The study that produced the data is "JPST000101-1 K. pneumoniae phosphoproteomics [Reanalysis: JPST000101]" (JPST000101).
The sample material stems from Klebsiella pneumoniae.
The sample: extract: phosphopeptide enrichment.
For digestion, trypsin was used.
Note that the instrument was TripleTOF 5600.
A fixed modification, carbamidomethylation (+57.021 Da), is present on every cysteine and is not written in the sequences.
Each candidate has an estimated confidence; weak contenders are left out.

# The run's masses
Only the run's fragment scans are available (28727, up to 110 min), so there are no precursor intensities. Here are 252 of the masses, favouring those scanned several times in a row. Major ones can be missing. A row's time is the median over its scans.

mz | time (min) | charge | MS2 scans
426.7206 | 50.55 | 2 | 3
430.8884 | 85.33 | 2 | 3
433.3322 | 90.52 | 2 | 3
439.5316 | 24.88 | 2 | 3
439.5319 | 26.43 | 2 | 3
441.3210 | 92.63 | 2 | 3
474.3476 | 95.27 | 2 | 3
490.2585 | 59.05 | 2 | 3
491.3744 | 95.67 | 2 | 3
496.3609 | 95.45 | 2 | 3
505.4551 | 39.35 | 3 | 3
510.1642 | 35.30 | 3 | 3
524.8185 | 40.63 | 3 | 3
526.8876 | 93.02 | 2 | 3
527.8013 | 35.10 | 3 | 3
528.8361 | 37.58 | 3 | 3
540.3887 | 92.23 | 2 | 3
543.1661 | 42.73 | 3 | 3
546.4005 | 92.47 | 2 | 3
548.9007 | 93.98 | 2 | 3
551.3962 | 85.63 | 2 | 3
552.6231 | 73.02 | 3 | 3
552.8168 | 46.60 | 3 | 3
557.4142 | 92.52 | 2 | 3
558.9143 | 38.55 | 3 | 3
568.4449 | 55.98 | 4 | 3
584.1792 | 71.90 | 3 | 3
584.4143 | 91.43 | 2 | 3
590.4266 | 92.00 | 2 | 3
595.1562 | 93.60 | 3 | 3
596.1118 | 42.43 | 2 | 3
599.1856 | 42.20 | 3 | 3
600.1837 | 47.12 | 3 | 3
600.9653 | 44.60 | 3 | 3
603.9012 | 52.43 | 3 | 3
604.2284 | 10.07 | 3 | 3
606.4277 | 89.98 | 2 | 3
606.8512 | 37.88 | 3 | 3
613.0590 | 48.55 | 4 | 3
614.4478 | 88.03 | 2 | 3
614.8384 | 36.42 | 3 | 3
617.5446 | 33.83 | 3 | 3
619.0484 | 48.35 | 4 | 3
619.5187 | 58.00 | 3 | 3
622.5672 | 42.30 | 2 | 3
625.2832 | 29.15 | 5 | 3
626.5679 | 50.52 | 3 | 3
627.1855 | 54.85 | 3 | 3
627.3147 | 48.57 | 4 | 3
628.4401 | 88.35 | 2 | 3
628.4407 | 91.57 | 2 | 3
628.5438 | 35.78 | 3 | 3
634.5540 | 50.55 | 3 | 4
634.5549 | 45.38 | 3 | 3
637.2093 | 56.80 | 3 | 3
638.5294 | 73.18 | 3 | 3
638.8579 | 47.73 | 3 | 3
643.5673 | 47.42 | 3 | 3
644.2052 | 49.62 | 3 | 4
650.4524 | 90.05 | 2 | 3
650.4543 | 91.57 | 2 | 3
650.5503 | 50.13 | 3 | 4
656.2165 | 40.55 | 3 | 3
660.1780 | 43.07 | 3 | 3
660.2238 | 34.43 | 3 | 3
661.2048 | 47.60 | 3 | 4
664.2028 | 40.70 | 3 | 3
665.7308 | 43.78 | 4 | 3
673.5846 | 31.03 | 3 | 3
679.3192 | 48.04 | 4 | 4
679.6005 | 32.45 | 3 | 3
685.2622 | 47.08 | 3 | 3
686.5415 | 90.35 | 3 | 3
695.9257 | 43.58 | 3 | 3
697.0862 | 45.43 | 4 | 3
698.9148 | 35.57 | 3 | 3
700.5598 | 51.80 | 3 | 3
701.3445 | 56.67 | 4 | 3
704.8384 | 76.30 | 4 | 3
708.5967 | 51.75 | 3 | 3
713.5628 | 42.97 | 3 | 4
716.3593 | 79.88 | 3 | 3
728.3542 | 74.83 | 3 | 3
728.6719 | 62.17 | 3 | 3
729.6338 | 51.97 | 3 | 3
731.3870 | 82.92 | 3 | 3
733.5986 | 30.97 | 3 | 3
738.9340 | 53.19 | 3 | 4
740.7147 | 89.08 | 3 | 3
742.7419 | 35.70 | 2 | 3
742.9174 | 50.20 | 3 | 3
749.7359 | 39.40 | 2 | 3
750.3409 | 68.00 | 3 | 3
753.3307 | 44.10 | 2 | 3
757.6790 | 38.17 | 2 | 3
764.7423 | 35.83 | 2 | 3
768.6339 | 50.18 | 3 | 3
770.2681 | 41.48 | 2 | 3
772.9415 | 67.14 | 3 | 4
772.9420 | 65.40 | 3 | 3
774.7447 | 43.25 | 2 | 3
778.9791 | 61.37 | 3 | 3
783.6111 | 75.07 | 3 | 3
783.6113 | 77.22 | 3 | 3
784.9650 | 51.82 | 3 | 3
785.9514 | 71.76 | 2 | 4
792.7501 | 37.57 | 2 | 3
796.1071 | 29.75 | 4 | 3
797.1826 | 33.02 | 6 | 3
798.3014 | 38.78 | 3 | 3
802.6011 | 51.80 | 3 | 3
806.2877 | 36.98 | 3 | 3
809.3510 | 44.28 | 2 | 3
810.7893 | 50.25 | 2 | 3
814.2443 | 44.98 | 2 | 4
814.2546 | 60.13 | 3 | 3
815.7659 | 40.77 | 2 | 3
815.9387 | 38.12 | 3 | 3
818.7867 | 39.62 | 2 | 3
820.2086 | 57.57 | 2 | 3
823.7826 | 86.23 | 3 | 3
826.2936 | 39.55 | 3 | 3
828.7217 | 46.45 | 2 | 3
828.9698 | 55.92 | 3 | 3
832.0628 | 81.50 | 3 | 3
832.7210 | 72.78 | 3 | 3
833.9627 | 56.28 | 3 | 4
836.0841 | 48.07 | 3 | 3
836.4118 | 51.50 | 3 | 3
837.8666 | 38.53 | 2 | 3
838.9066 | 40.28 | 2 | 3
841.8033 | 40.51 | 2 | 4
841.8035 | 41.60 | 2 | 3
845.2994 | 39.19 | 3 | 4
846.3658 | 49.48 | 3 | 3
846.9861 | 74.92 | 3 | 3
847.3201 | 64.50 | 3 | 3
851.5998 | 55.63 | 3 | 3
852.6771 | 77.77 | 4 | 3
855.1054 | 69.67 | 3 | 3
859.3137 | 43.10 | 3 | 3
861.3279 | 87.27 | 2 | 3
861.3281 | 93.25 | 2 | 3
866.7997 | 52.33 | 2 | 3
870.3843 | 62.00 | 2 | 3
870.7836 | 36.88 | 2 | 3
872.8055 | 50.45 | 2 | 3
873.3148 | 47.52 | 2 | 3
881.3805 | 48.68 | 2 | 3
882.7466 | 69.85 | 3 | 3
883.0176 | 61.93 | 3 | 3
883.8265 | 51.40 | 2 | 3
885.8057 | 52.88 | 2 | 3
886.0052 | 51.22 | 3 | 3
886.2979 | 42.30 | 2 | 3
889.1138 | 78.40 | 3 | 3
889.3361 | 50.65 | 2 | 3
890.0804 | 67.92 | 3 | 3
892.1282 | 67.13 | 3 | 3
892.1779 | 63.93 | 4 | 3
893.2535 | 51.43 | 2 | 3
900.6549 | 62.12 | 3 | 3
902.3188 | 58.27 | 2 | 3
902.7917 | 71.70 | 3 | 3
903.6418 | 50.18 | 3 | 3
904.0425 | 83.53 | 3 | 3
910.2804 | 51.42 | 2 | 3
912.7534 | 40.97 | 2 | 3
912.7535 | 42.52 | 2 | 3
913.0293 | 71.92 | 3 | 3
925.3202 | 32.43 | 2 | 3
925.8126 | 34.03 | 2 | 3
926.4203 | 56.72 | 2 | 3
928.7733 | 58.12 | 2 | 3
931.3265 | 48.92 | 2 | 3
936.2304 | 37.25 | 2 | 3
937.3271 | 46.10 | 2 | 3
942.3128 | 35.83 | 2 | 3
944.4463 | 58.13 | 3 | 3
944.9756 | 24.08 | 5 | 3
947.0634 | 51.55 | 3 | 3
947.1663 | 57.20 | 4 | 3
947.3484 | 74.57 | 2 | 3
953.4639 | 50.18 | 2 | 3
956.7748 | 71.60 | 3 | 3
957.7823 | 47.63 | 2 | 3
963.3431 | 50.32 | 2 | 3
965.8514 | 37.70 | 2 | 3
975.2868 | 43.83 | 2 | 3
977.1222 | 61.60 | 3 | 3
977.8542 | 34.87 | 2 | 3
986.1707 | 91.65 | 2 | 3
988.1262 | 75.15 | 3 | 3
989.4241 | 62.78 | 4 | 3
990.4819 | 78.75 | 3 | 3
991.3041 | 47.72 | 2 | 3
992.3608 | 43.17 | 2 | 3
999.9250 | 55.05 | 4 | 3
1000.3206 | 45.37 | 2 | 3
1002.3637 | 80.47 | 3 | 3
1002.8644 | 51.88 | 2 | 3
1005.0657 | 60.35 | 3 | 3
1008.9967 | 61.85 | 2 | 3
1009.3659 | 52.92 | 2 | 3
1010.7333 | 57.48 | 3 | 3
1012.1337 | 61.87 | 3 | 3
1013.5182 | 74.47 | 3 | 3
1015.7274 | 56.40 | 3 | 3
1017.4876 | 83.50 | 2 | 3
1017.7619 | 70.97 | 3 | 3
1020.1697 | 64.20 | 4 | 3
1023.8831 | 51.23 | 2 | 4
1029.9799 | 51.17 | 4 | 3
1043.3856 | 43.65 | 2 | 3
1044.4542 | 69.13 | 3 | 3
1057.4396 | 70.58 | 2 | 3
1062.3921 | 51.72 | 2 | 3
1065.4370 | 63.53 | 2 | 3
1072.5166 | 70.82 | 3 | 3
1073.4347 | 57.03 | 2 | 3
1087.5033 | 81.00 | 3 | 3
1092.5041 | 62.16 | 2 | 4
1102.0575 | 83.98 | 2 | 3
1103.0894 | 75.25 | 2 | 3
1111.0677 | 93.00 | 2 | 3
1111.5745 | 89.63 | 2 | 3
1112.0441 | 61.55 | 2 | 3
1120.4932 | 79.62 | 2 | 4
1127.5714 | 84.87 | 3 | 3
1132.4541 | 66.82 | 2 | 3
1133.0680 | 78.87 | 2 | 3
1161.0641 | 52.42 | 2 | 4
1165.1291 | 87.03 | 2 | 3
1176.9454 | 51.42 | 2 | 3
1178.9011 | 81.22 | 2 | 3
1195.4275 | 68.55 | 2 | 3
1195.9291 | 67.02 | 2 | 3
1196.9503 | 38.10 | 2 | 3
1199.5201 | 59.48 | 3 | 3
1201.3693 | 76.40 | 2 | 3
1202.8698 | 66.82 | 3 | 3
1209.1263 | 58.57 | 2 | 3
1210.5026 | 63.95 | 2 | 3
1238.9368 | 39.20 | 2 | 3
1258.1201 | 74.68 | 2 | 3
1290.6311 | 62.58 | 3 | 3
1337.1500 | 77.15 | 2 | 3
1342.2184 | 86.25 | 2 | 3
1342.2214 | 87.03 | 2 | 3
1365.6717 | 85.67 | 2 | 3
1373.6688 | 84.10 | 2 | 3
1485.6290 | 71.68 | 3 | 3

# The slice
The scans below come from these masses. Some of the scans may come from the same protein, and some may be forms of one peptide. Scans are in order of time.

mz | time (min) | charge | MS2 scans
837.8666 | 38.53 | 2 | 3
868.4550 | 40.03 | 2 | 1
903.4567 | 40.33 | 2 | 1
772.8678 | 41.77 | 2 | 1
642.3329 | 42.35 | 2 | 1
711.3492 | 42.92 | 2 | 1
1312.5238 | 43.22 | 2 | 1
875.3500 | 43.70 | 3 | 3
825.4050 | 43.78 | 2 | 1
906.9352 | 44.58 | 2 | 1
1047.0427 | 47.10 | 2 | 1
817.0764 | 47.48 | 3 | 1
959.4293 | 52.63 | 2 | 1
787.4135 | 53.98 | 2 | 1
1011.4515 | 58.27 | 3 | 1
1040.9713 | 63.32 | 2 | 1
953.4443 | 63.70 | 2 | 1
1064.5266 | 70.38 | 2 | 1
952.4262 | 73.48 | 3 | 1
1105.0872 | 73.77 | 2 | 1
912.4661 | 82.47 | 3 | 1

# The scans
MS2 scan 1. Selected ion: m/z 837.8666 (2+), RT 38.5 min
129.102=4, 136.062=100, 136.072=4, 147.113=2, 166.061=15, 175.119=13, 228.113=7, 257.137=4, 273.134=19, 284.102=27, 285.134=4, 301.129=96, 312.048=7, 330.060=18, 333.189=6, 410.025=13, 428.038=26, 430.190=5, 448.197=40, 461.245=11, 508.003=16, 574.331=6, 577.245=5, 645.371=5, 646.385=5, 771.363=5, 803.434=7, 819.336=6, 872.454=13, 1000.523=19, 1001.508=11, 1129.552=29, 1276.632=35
Suggested sequence: YHFEQS[Phospho]SAAIQSAR
Conf.: fairly high, 90%
Lower-ranked matches: YHFEQSS[Phospho]AAIQSAR (very low, 5%)
These differ only in where the modification sits.
Source protein: Cytochrome d terminal oxidase subunit 1 (cydA_2, A0A486QDV2)
Ions assigned, taking the likeliest candidate:
175.119 y1
273.134 a2
285.134 int(HF)
301.129 b2
333.189 y3
430.190 b3-H2O
448.197 b3
461.245 y4
574.331 y5
577.245 b4
645.371 y6
803.434 y8
872.454 y9-H3PO4
1000.523 y10-H3PO4
1129.552 y11-H3PO4
1276.632 y12-H3PO4

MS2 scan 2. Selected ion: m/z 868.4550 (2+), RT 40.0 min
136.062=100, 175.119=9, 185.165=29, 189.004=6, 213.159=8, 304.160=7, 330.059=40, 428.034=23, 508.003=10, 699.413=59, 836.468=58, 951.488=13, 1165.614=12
Suggested sequence: LVETQDVDHPGLAVSR
Conf.: fairly high, 90%
Source protein: Oxidoreductase (NCTC5053_05013, A0A378BNC1)
Ions assigned:
175.119 y1
185.165 a2
213.159 b2
699.413 y7
836.468 y8
951.488 y9
1165.614 y11

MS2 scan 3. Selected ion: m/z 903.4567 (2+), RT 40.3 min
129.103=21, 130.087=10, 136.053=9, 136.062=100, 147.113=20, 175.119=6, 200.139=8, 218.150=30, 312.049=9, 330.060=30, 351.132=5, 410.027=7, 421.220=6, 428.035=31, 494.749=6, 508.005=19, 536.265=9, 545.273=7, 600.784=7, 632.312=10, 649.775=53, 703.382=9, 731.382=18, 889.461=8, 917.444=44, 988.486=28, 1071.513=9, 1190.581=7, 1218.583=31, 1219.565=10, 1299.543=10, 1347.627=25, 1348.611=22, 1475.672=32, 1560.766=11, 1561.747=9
Suggested sequence: RYTPNVADATEEQIAK
Conf.: high, 99%
Source protein: Cytochrome d terminal oxidase subunit 1 (cydA_2, A0A486QDV2)
Ions assigned:
129.103 y1-H2O
130.087 y1-NH3
147.113 y1
200.139 y2-H2O
218.150 y2
421.220 b3
494.749 b9(2+)
536.265 b10-H2O(2+)
545.273 b10(2+)
600.784 b11-H2O(2+)
632.312 b5
731.382 b6
889.461 y8
917.444 b8
988.486 b9
1071.513 b10-H2O
1190.581 a11
1218.583 b11
1347.627 b12
1475.672 b13

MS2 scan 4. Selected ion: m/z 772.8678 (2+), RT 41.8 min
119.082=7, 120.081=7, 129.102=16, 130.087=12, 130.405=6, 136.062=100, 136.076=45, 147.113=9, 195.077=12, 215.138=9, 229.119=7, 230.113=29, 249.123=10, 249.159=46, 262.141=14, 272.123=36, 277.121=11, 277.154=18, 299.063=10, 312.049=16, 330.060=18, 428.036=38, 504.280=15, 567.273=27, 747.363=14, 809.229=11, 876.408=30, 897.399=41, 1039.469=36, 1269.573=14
Suggested sequence: LYTQYEQDDTIR
Conf.: fairly high, 90%
Source protein: Ribonucleoside-diphosphate reductase (nrdA, W9BBL2)
Ions assigned:
136.076 imm Y
249.159 a2
277.154 b2
504.280 y4
747.363 y6
876.408 y7
1039.469 y8

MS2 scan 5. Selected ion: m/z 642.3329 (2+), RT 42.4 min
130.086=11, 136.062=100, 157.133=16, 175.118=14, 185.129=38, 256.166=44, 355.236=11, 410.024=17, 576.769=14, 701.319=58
Suggested sequence: LAALVDPGGDAER
Conf.: fairly high, 90%
Source protein: MBL fold metallo-hydrolase (FZ928_12530, A0A5C2LJL9)
Ions assigned:
157.133 a2
175.118 y1
185.129 b2
256.166 b3
355.236 int(AALV)
701.319 y7

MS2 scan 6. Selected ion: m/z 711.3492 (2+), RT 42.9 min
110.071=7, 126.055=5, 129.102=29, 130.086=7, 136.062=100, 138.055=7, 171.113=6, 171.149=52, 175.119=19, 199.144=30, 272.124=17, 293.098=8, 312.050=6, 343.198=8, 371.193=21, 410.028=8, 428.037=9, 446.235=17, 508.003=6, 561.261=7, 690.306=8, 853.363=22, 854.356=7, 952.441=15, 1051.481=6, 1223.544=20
Suggested sequence: VVGDVVYEDAAER
Conf.: high, 99%
Source protein: Bifunctional protein FolD (folD, A6T5R4)
Ions assigned:
171.149 a2
175.119 y1
199.144 b2
272.124 int(VGD)
343.198 a4
371.193 b4
446.235 y4
561.261 y5
690.306 y6
853.363 y7
952.441 y8
1223.544 y11

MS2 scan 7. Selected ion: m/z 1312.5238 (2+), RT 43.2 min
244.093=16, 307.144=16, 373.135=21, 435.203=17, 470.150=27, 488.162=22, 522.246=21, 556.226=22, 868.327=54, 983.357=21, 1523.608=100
Suggested sequence: DGAEDAQDDLAPSIQDDGCESGACK
Conf.: fairly high, 90%
Source protein: Ribonucleoside-diphosphate reductase (nrdA, W9BBL2)
Ions assigned:
244.093 b3
307.144 y2
373.135 b4
435.203 y4
470.150 b5-H2O
488.162 b5
868.327 y8
983.357 y9
1523.608 y14

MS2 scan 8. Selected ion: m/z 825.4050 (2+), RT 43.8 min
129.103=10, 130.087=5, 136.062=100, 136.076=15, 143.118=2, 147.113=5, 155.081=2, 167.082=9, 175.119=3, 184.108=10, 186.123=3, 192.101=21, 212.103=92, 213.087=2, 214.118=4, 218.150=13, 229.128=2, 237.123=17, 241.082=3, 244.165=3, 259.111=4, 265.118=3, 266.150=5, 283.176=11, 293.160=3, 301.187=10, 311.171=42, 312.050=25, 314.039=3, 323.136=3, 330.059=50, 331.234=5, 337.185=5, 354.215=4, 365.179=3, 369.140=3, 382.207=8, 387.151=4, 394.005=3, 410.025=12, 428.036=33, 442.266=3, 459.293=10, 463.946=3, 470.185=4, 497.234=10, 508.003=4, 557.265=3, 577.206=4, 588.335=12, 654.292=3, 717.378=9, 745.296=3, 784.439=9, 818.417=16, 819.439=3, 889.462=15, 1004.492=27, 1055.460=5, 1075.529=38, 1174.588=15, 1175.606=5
Relative to scan 3, the neutral mass is about 156.10 Da lighter. The peaks in common include scan 3's y1, y2 and y8. Shifted by that mass: scan 3's b3 to 265.118 (b2 here).
Suggested sequence: YTPNVADATEEQIAK
Conf.: high, 99%
Source protein: Cytochrome d terminal oxidase subunit 1 (cydA_2, A0A486QDV2)
Ions assigned:
129.103 y1-H2O
130.087 y1-NH3
136.076 imm Y
147.113 y1
218.150 y2
237.123 a2
265.118 b2
311.171 int(PNV)
331.234 y3
369.140 int(EEQ-H2O)
382.207 int(PNVA)
387.151 int(EEQ)
442.266 y4-NH3
459.293 y4
497.234 int(PNVAD)
588.335 y5
717.378 y6
889.462 y8
1004.492 y9
1075.529 y10
1174.588 y11

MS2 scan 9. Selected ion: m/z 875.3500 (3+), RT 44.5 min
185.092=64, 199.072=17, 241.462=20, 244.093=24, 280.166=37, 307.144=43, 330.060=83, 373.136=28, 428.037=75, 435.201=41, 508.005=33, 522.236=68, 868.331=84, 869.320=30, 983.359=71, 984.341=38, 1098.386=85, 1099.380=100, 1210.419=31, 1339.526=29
Same neutral mass as scan 7, in a different charge state. Shared peaks include scan 7's b3, b4, y2, y4, y8 and y9.
Suggested sequence: DGAEDAQDDLAPSIQDDGCESGACK
Conf.: fairly high, 90%
Source protein: Ribonucleoside-diphosphate reductase (nrdA, W9BBL2)
Ions assigned:
185.092 int(PS)
244.093 b3
307.144 y2
373.136 b4
435.201 y4
522.236 y5
868.331 y8
983.359 y9
1098.386 y10
1099.380 y10 isotope
1339.526 y12

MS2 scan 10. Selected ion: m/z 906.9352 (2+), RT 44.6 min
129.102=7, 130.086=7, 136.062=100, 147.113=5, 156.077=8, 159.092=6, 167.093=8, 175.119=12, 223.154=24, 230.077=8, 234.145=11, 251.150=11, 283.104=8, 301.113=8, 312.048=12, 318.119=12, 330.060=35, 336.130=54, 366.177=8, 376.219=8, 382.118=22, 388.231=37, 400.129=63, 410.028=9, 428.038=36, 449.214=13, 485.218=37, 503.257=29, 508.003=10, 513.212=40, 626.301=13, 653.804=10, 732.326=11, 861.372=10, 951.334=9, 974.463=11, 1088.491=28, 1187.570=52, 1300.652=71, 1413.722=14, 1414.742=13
Suggested sequence: M[Oxidation]DHIIVNIENDDVNR
Conf.: high, 99%
Source protein: Polysaccharide pyruvyl transferase (NCTC9617_06329, Q5XL51)
Ions assigned:
175.119 y1
223.154 int(HI-CO)
230.077 int(ND)
251.150 int(HI)
336.130 b3-CH4SO
366.177 int(DHI)
382.118 b3-H2O
388.231 y3
400.129 b3
449.214 b4-CH4SO
485.218 a4
503.257 y4
513.212 b4
626.301 b5
732.326 y6
861.372 y7
974.463 y8
1088.491 y9
1187.570 y10
1300.652 y11
1413.722 y12

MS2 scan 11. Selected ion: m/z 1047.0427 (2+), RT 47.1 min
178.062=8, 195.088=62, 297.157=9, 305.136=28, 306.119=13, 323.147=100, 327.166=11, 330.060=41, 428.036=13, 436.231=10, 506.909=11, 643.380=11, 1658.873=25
Suggested sequence: GHQLPAWVTTGGTGSPAQTVK
Conf.: low, 60%
Lower-ranked matches: anything else (low, 40%)
Source protein: C-lysozyme inhibitor (ivy, A0A2U0MHC2), if the peptide is right
Ions assigned:
195.088 b2
297.157 int(PAQ)
305.136 b3-H2O
306.119 b3-NH3
323.147 b3
436.231 b4
643.380 y6

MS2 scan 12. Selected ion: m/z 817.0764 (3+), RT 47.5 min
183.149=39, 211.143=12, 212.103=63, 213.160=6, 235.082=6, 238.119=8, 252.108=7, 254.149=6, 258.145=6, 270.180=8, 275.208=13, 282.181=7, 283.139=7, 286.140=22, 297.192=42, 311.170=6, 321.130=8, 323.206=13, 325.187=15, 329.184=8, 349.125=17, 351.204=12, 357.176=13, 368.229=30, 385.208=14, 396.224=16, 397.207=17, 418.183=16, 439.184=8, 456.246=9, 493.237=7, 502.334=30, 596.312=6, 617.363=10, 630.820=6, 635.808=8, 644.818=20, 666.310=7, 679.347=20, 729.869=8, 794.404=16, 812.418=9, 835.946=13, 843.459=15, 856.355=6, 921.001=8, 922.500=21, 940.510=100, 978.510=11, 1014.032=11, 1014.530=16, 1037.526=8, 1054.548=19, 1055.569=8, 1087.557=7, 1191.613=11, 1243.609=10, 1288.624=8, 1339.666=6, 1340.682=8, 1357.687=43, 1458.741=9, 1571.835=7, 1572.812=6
Suggested sequence: unknown

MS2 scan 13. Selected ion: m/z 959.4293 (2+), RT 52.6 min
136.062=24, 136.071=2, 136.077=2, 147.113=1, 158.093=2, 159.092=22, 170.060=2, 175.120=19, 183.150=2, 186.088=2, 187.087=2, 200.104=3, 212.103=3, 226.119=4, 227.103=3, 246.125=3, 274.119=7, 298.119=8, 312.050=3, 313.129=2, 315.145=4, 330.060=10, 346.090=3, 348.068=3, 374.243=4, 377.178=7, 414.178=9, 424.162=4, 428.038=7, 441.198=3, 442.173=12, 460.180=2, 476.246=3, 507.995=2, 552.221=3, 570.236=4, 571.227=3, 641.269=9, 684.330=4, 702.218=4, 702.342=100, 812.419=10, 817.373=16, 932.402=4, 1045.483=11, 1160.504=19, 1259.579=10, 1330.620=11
Suggested sequence: EGSWQAVDIDDPEVSDR
Conf.: high, 99%
Source protein: Sigma factor-binding protein Crl (crl, A0A378CEG2)
Ions assigned:
158.093 y1-NH3
159.092 imm W
175.120 y1
200.104 int(QA)
227.103 int(PE)
246.125 int(SW-CO)
274.119 int(SW)
315.145 int(WQ)
377.178 y3
441.198 int(IDDP)
442.173 b4-H2O
460.180 b4
476.246 y4
570.236 b5-H2O
641.269 b6-H2O
684.330 y6-H2O
702.342 y6
817.373 y7
932.402 y8
1045.483 y9
1160.504 y10
1259.579 y11
1330.620 y12

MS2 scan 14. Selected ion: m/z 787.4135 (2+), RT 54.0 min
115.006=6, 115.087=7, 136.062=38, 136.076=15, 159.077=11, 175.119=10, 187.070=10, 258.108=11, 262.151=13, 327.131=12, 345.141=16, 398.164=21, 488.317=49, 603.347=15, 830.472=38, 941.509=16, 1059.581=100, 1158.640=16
Suggested sequence: GTADAVTQNLDIISR
Conf.: high, 99%
Source protein: Glucose-1-phosphate adenylyltransferase (glgC, A6TF49)
Ions assigned:
159.077 b2
175.119 y1
187.070 int(AD)
258.108 int(ADA)
262.151 y2
327.131 b4-H2O
345.141 b4
398.164 b5-H2O
488.317 y4
603.347 y5
830.472 y7
941.509 y8-NH3
1059.581 y9
1158.640 y10

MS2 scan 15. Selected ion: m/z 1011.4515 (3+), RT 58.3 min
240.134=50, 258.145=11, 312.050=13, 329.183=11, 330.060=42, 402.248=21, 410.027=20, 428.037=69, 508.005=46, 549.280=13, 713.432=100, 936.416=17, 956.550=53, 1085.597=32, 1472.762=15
Suggested sequence: SCGHCDACISGNQINCLEGSVPTILNR
Conf.: low, 60%
Lower-ranked matches: anything else (low, 40%)
Source protein: alcohol dehydrogenase (NADP(+)) (B5L96_30625, A0A422ZFV8), if the peptide is right
Ions assigned:
240.134 int(ISG-H2O)
258.145 int(ISG)
402.248 y3
713.432 y6
956.550 y9
1085.597 y10
1472.762 y13

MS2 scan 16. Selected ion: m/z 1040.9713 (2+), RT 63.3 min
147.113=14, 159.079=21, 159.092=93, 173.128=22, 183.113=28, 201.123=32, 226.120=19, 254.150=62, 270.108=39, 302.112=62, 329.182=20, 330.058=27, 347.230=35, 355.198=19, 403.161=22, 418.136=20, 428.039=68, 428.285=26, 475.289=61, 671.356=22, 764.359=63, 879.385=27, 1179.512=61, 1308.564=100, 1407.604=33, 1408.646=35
Suggested sequence: LSATDWVEGGWDCEQSIK
Conf.: high, 99%
Source protein: FMN oxidoreductase (namA_1, A0A4P0Y8E7)
Ions assigned:
147.113 y1
159.092 imm W
173.128 a2
183.113 b2-H2O
201.123 b2
254.150 b3-H2O
302.112 int(DW)
329.182 int(QSI)
347.230 y3
355.198 b4-H2O
403.161 int(TDW)
418.136 int(CEQ)
475.289 y4
764.359 y6
879.385 y7
1179.512 y10
1308.564 y11
1407.604 y12

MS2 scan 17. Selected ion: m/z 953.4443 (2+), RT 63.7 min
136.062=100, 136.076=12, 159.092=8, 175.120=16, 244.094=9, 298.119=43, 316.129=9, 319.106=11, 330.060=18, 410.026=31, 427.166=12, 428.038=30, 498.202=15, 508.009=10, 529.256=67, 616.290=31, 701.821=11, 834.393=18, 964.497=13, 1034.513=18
Suggested sequence: EWEALQDTVFASPPCR
Conf.: fairly high, 90%
Source protein: DNA-binding transcriptional regulator BolA (CRN12_19345, A0A6B2EWI5)
Ions assigned:
159.092 imm W
175.120 y1
244.094 int(QD)
298.119 b2-H2O
316.129 b2
427.166 b3-H2O
498.202 b4-H2O
529.256 y4
616.290 y5
834.393 y7
1034.513 y9

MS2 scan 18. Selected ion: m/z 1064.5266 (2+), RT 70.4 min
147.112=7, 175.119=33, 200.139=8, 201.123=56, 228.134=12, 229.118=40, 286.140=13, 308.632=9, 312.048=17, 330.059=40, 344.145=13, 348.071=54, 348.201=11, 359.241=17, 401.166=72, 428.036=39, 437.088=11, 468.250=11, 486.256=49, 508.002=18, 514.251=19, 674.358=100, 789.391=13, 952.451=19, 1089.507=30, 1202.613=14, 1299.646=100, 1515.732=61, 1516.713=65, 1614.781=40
Suggested sequence: DLDGIVSEPLHYDWEALR
Conf.: high, 99%
Source protein: Ribonucleoside-diphosphate reductase (nrdA, W9BBL2)
Ions assigned:
175.119 y1
201.123 a2
229.118 b2
286.140 int(LDG)
344.145 b3
348.201 int(PLH)
359.241 y3
401.166 b4
486.256 a5
514.251 b5
674.358 y5
789.391 y6
952.451 y7
1089.507 y8
1299.646 y10
1515.732 y12
1614.781 y13

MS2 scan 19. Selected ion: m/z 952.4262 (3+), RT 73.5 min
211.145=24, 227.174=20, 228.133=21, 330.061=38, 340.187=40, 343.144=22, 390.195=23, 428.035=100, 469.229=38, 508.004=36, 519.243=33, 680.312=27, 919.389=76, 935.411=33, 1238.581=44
Suggested sequence: CTVACMPVPIEEASAFGVMAVDENEK isolated at M+1
Conf.: low, 60%
Lower-ranked matches: anything else (low, 40%)
Source protein: Glucose-1-phosphate adenylyltransferase (glgC, A6TF49), if the peptide is right
Ions assigned:
211.145 int(PI)
340.187 int(PIE)
343.144 b3-H2O
390.195 y3
469.229 int(PIEE)
519.243 y4
919.389 b8
935.411 y8
1238.581 y11

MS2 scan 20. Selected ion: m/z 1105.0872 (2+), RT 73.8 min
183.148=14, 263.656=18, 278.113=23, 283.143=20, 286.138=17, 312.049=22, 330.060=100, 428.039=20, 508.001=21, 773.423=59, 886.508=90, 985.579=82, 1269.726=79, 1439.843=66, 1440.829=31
Suggested sequence: YNIDTYGLNAVVIGASNIVGR
Conf.: fairly high, 90%
Source protein: Bifunctional protein FolD (folD, A6T5R4)
Ions assigned:
278.113 b2
773.423 y8
886.508 y9
985.579 y10
1269.726 y13
1439.843 y15

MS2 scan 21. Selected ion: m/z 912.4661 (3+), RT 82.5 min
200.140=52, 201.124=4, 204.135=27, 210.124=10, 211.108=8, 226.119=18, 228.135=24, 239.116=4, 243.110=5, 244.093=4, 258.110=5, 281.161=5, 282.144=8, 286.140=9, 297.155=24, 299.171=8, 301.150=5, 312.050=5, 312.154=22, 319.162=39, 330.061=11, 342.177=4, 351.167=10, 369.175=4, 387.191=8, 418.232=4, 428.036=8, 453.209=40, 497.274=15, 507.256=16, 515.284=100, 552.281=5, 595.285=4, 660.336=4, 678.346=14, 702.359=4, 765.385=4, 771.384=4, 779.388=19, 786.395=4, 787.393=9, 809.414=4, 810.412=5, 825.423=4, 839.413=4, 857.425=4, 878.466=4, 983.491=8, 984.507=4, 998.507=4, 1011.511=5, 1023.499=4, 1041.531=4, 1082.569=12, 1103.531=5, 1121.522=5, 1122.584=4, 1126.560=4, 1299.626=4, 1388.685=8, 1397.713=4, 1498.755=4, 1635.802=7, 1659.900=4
Suggested sequence: QVANGVVDAFVHTVEQYVTYPVDGK
Conf.: fairly high, 90%
Source protein: NADH-dependent alcohol dehydrogenase (B5L96_16165, A0A422ZNB8)
Ions assigned:
200.140 a2
201.124 int(TV)
204.135 y2
210.124 b2-H2O
211.108 b2-NH3
228.135 b2
239.116 int(HT)
243.110 int(ANG)
258.110 int(EQ)
281.161 b3-H2O
282.144 b3-NH3
286.140 int(VDA)
299.171 b3
301.150 y3-H2O
312.154 int(PVD)
319.162 y3
342.177 int(VANG)
369.175 int(PVDG)
418.232 y4
453.209 b5-NH3
497.274 y5-H2O
515.284 y5
552.281 b6-NH3
660.336 y6-H2O
678.346 y6
765.385 b8-H2O
779.388 y7
809.414 y14-H2O(2+)
839.413 b16-NH3(2+)
878.466 y8
983.491 b10-H2O
1041.531 y9
1082.569 b11-H2O
1397.713 y12
1498.755 y13
1635.802 y14

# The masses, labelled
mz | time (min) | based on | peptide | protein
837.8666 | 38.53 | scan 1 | YHFEQS[Phospho]SAAIQSAR (site uncertain) | Cytochrome d terminal oxidase subunit 1 (A0A486QDV2)
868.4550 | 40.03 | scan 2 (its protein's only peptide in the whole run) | LVETQDVDHPGLAVSR | Oxidoreductase (A0A378BNC1) (rests on one peptide)
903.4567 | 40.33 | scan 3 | RYTPNVADATEEQIAK | Cytochrome d terminal oxidase subunit 1 (A0A486QDV2)
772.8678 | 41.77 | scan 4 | LYTQYEQDDTIR | nrdA
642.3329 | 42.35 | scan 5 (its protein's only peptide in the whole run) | LAALVDPGGDAER | MBL fold metallo-hydrolase (A0A5C2LJL9) (rests on one peptide)
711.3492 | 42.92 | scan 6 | VVGDVVYEDAAER | folD
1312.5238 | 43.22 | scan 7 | DGAEDAQDDLAPSIQDDGCESGACK | nrdA
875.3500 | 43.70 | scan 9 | DGAEDAQDDLAPSIQDDGCESGACK | nrdA
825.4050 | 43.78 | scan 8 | YTPNVADATEEQIAK | Cytochrome d terminal oxidase subunit 1 (A0A486QDV2)
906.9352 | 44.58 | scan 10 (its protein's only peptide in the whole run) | M[Oxidation]DHIIVNIENDDVNR | Polysaccharide pyruvyl transferase (Q5XL51) (rests on one peptide)
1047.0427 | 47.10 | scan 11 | GHQLPAWVTTGGTGSPAQTVK (uncertain) | ivy, if the peptide is right
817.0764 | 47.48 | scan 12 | unassigned | -
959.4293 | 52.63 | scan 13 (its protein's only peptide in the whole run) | EGSWQAVDIDDPEVSDR | crl (rests on one peptide)
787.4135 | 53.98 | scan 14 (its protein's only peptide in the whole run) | GTADAVTQNLDIISR | glgC (rests on one peptide)
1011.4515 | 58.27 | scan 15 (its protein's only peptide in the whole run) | SCGHCDACISGNQINCLEGSVPTILNR (uncertain) | alcohol dehydrogenase (NADP(+)) (A0A422ZFV8), if the peptide is right (rests on one peptide)
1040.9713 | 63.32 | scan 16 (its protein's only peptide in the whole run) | LSATDWVEGGWDCEQSIK | FMN oxidoreductase (A0A4P0Y8E7) (rests on one peptide)
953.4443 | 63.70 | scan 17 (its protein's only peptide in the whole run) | EWEALQDTVFASPPCR | DNA-binding transcriptional regulator BolA (A0A6B2EWI5) (rests on one peptide)
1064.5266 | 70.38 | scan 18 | DLDGIVSEPLHYDWEALR | nrdA
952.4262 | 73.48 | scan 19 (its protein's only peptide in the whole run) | CTVACMPVPIEEASAFGVMAVDENEK isolated at M+1 (uncertain) | glgC, if the peptide is right (rests on one peptide)
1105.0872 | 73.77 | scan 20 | YNIDTYGLNAVVIGASNIVGR | folD
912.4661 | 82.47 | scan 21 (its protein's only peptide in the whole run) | QVANGVVDAFVHTVEQYVTYPVDGK | NADH-dependent alcohol dehydrogenase (A0A422ZNB8) (rests on one peptide)

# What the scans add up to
- Scans 1, 3 and 8: 3 peptides of Cytochrome d terminal oxidase subunit 1 (cydA_2, A0A486QDV2). These scans cover residues 359-374 and 509-522 of its 522 residues.
- Scans 4, 7, 9 and 18: 3 peptides of Ribonucleoside-diphosphate reductase (nrdA, W9BBL2). These scans cover residues 378-389, 586-603 and 736-760 of its 761 residues.
- Scans 6 and 20: 2 peptides of Bifunctional protein FolD (folD, A6T5R4). These scans cover residues 153-173 and 240-252 of its 288 residues.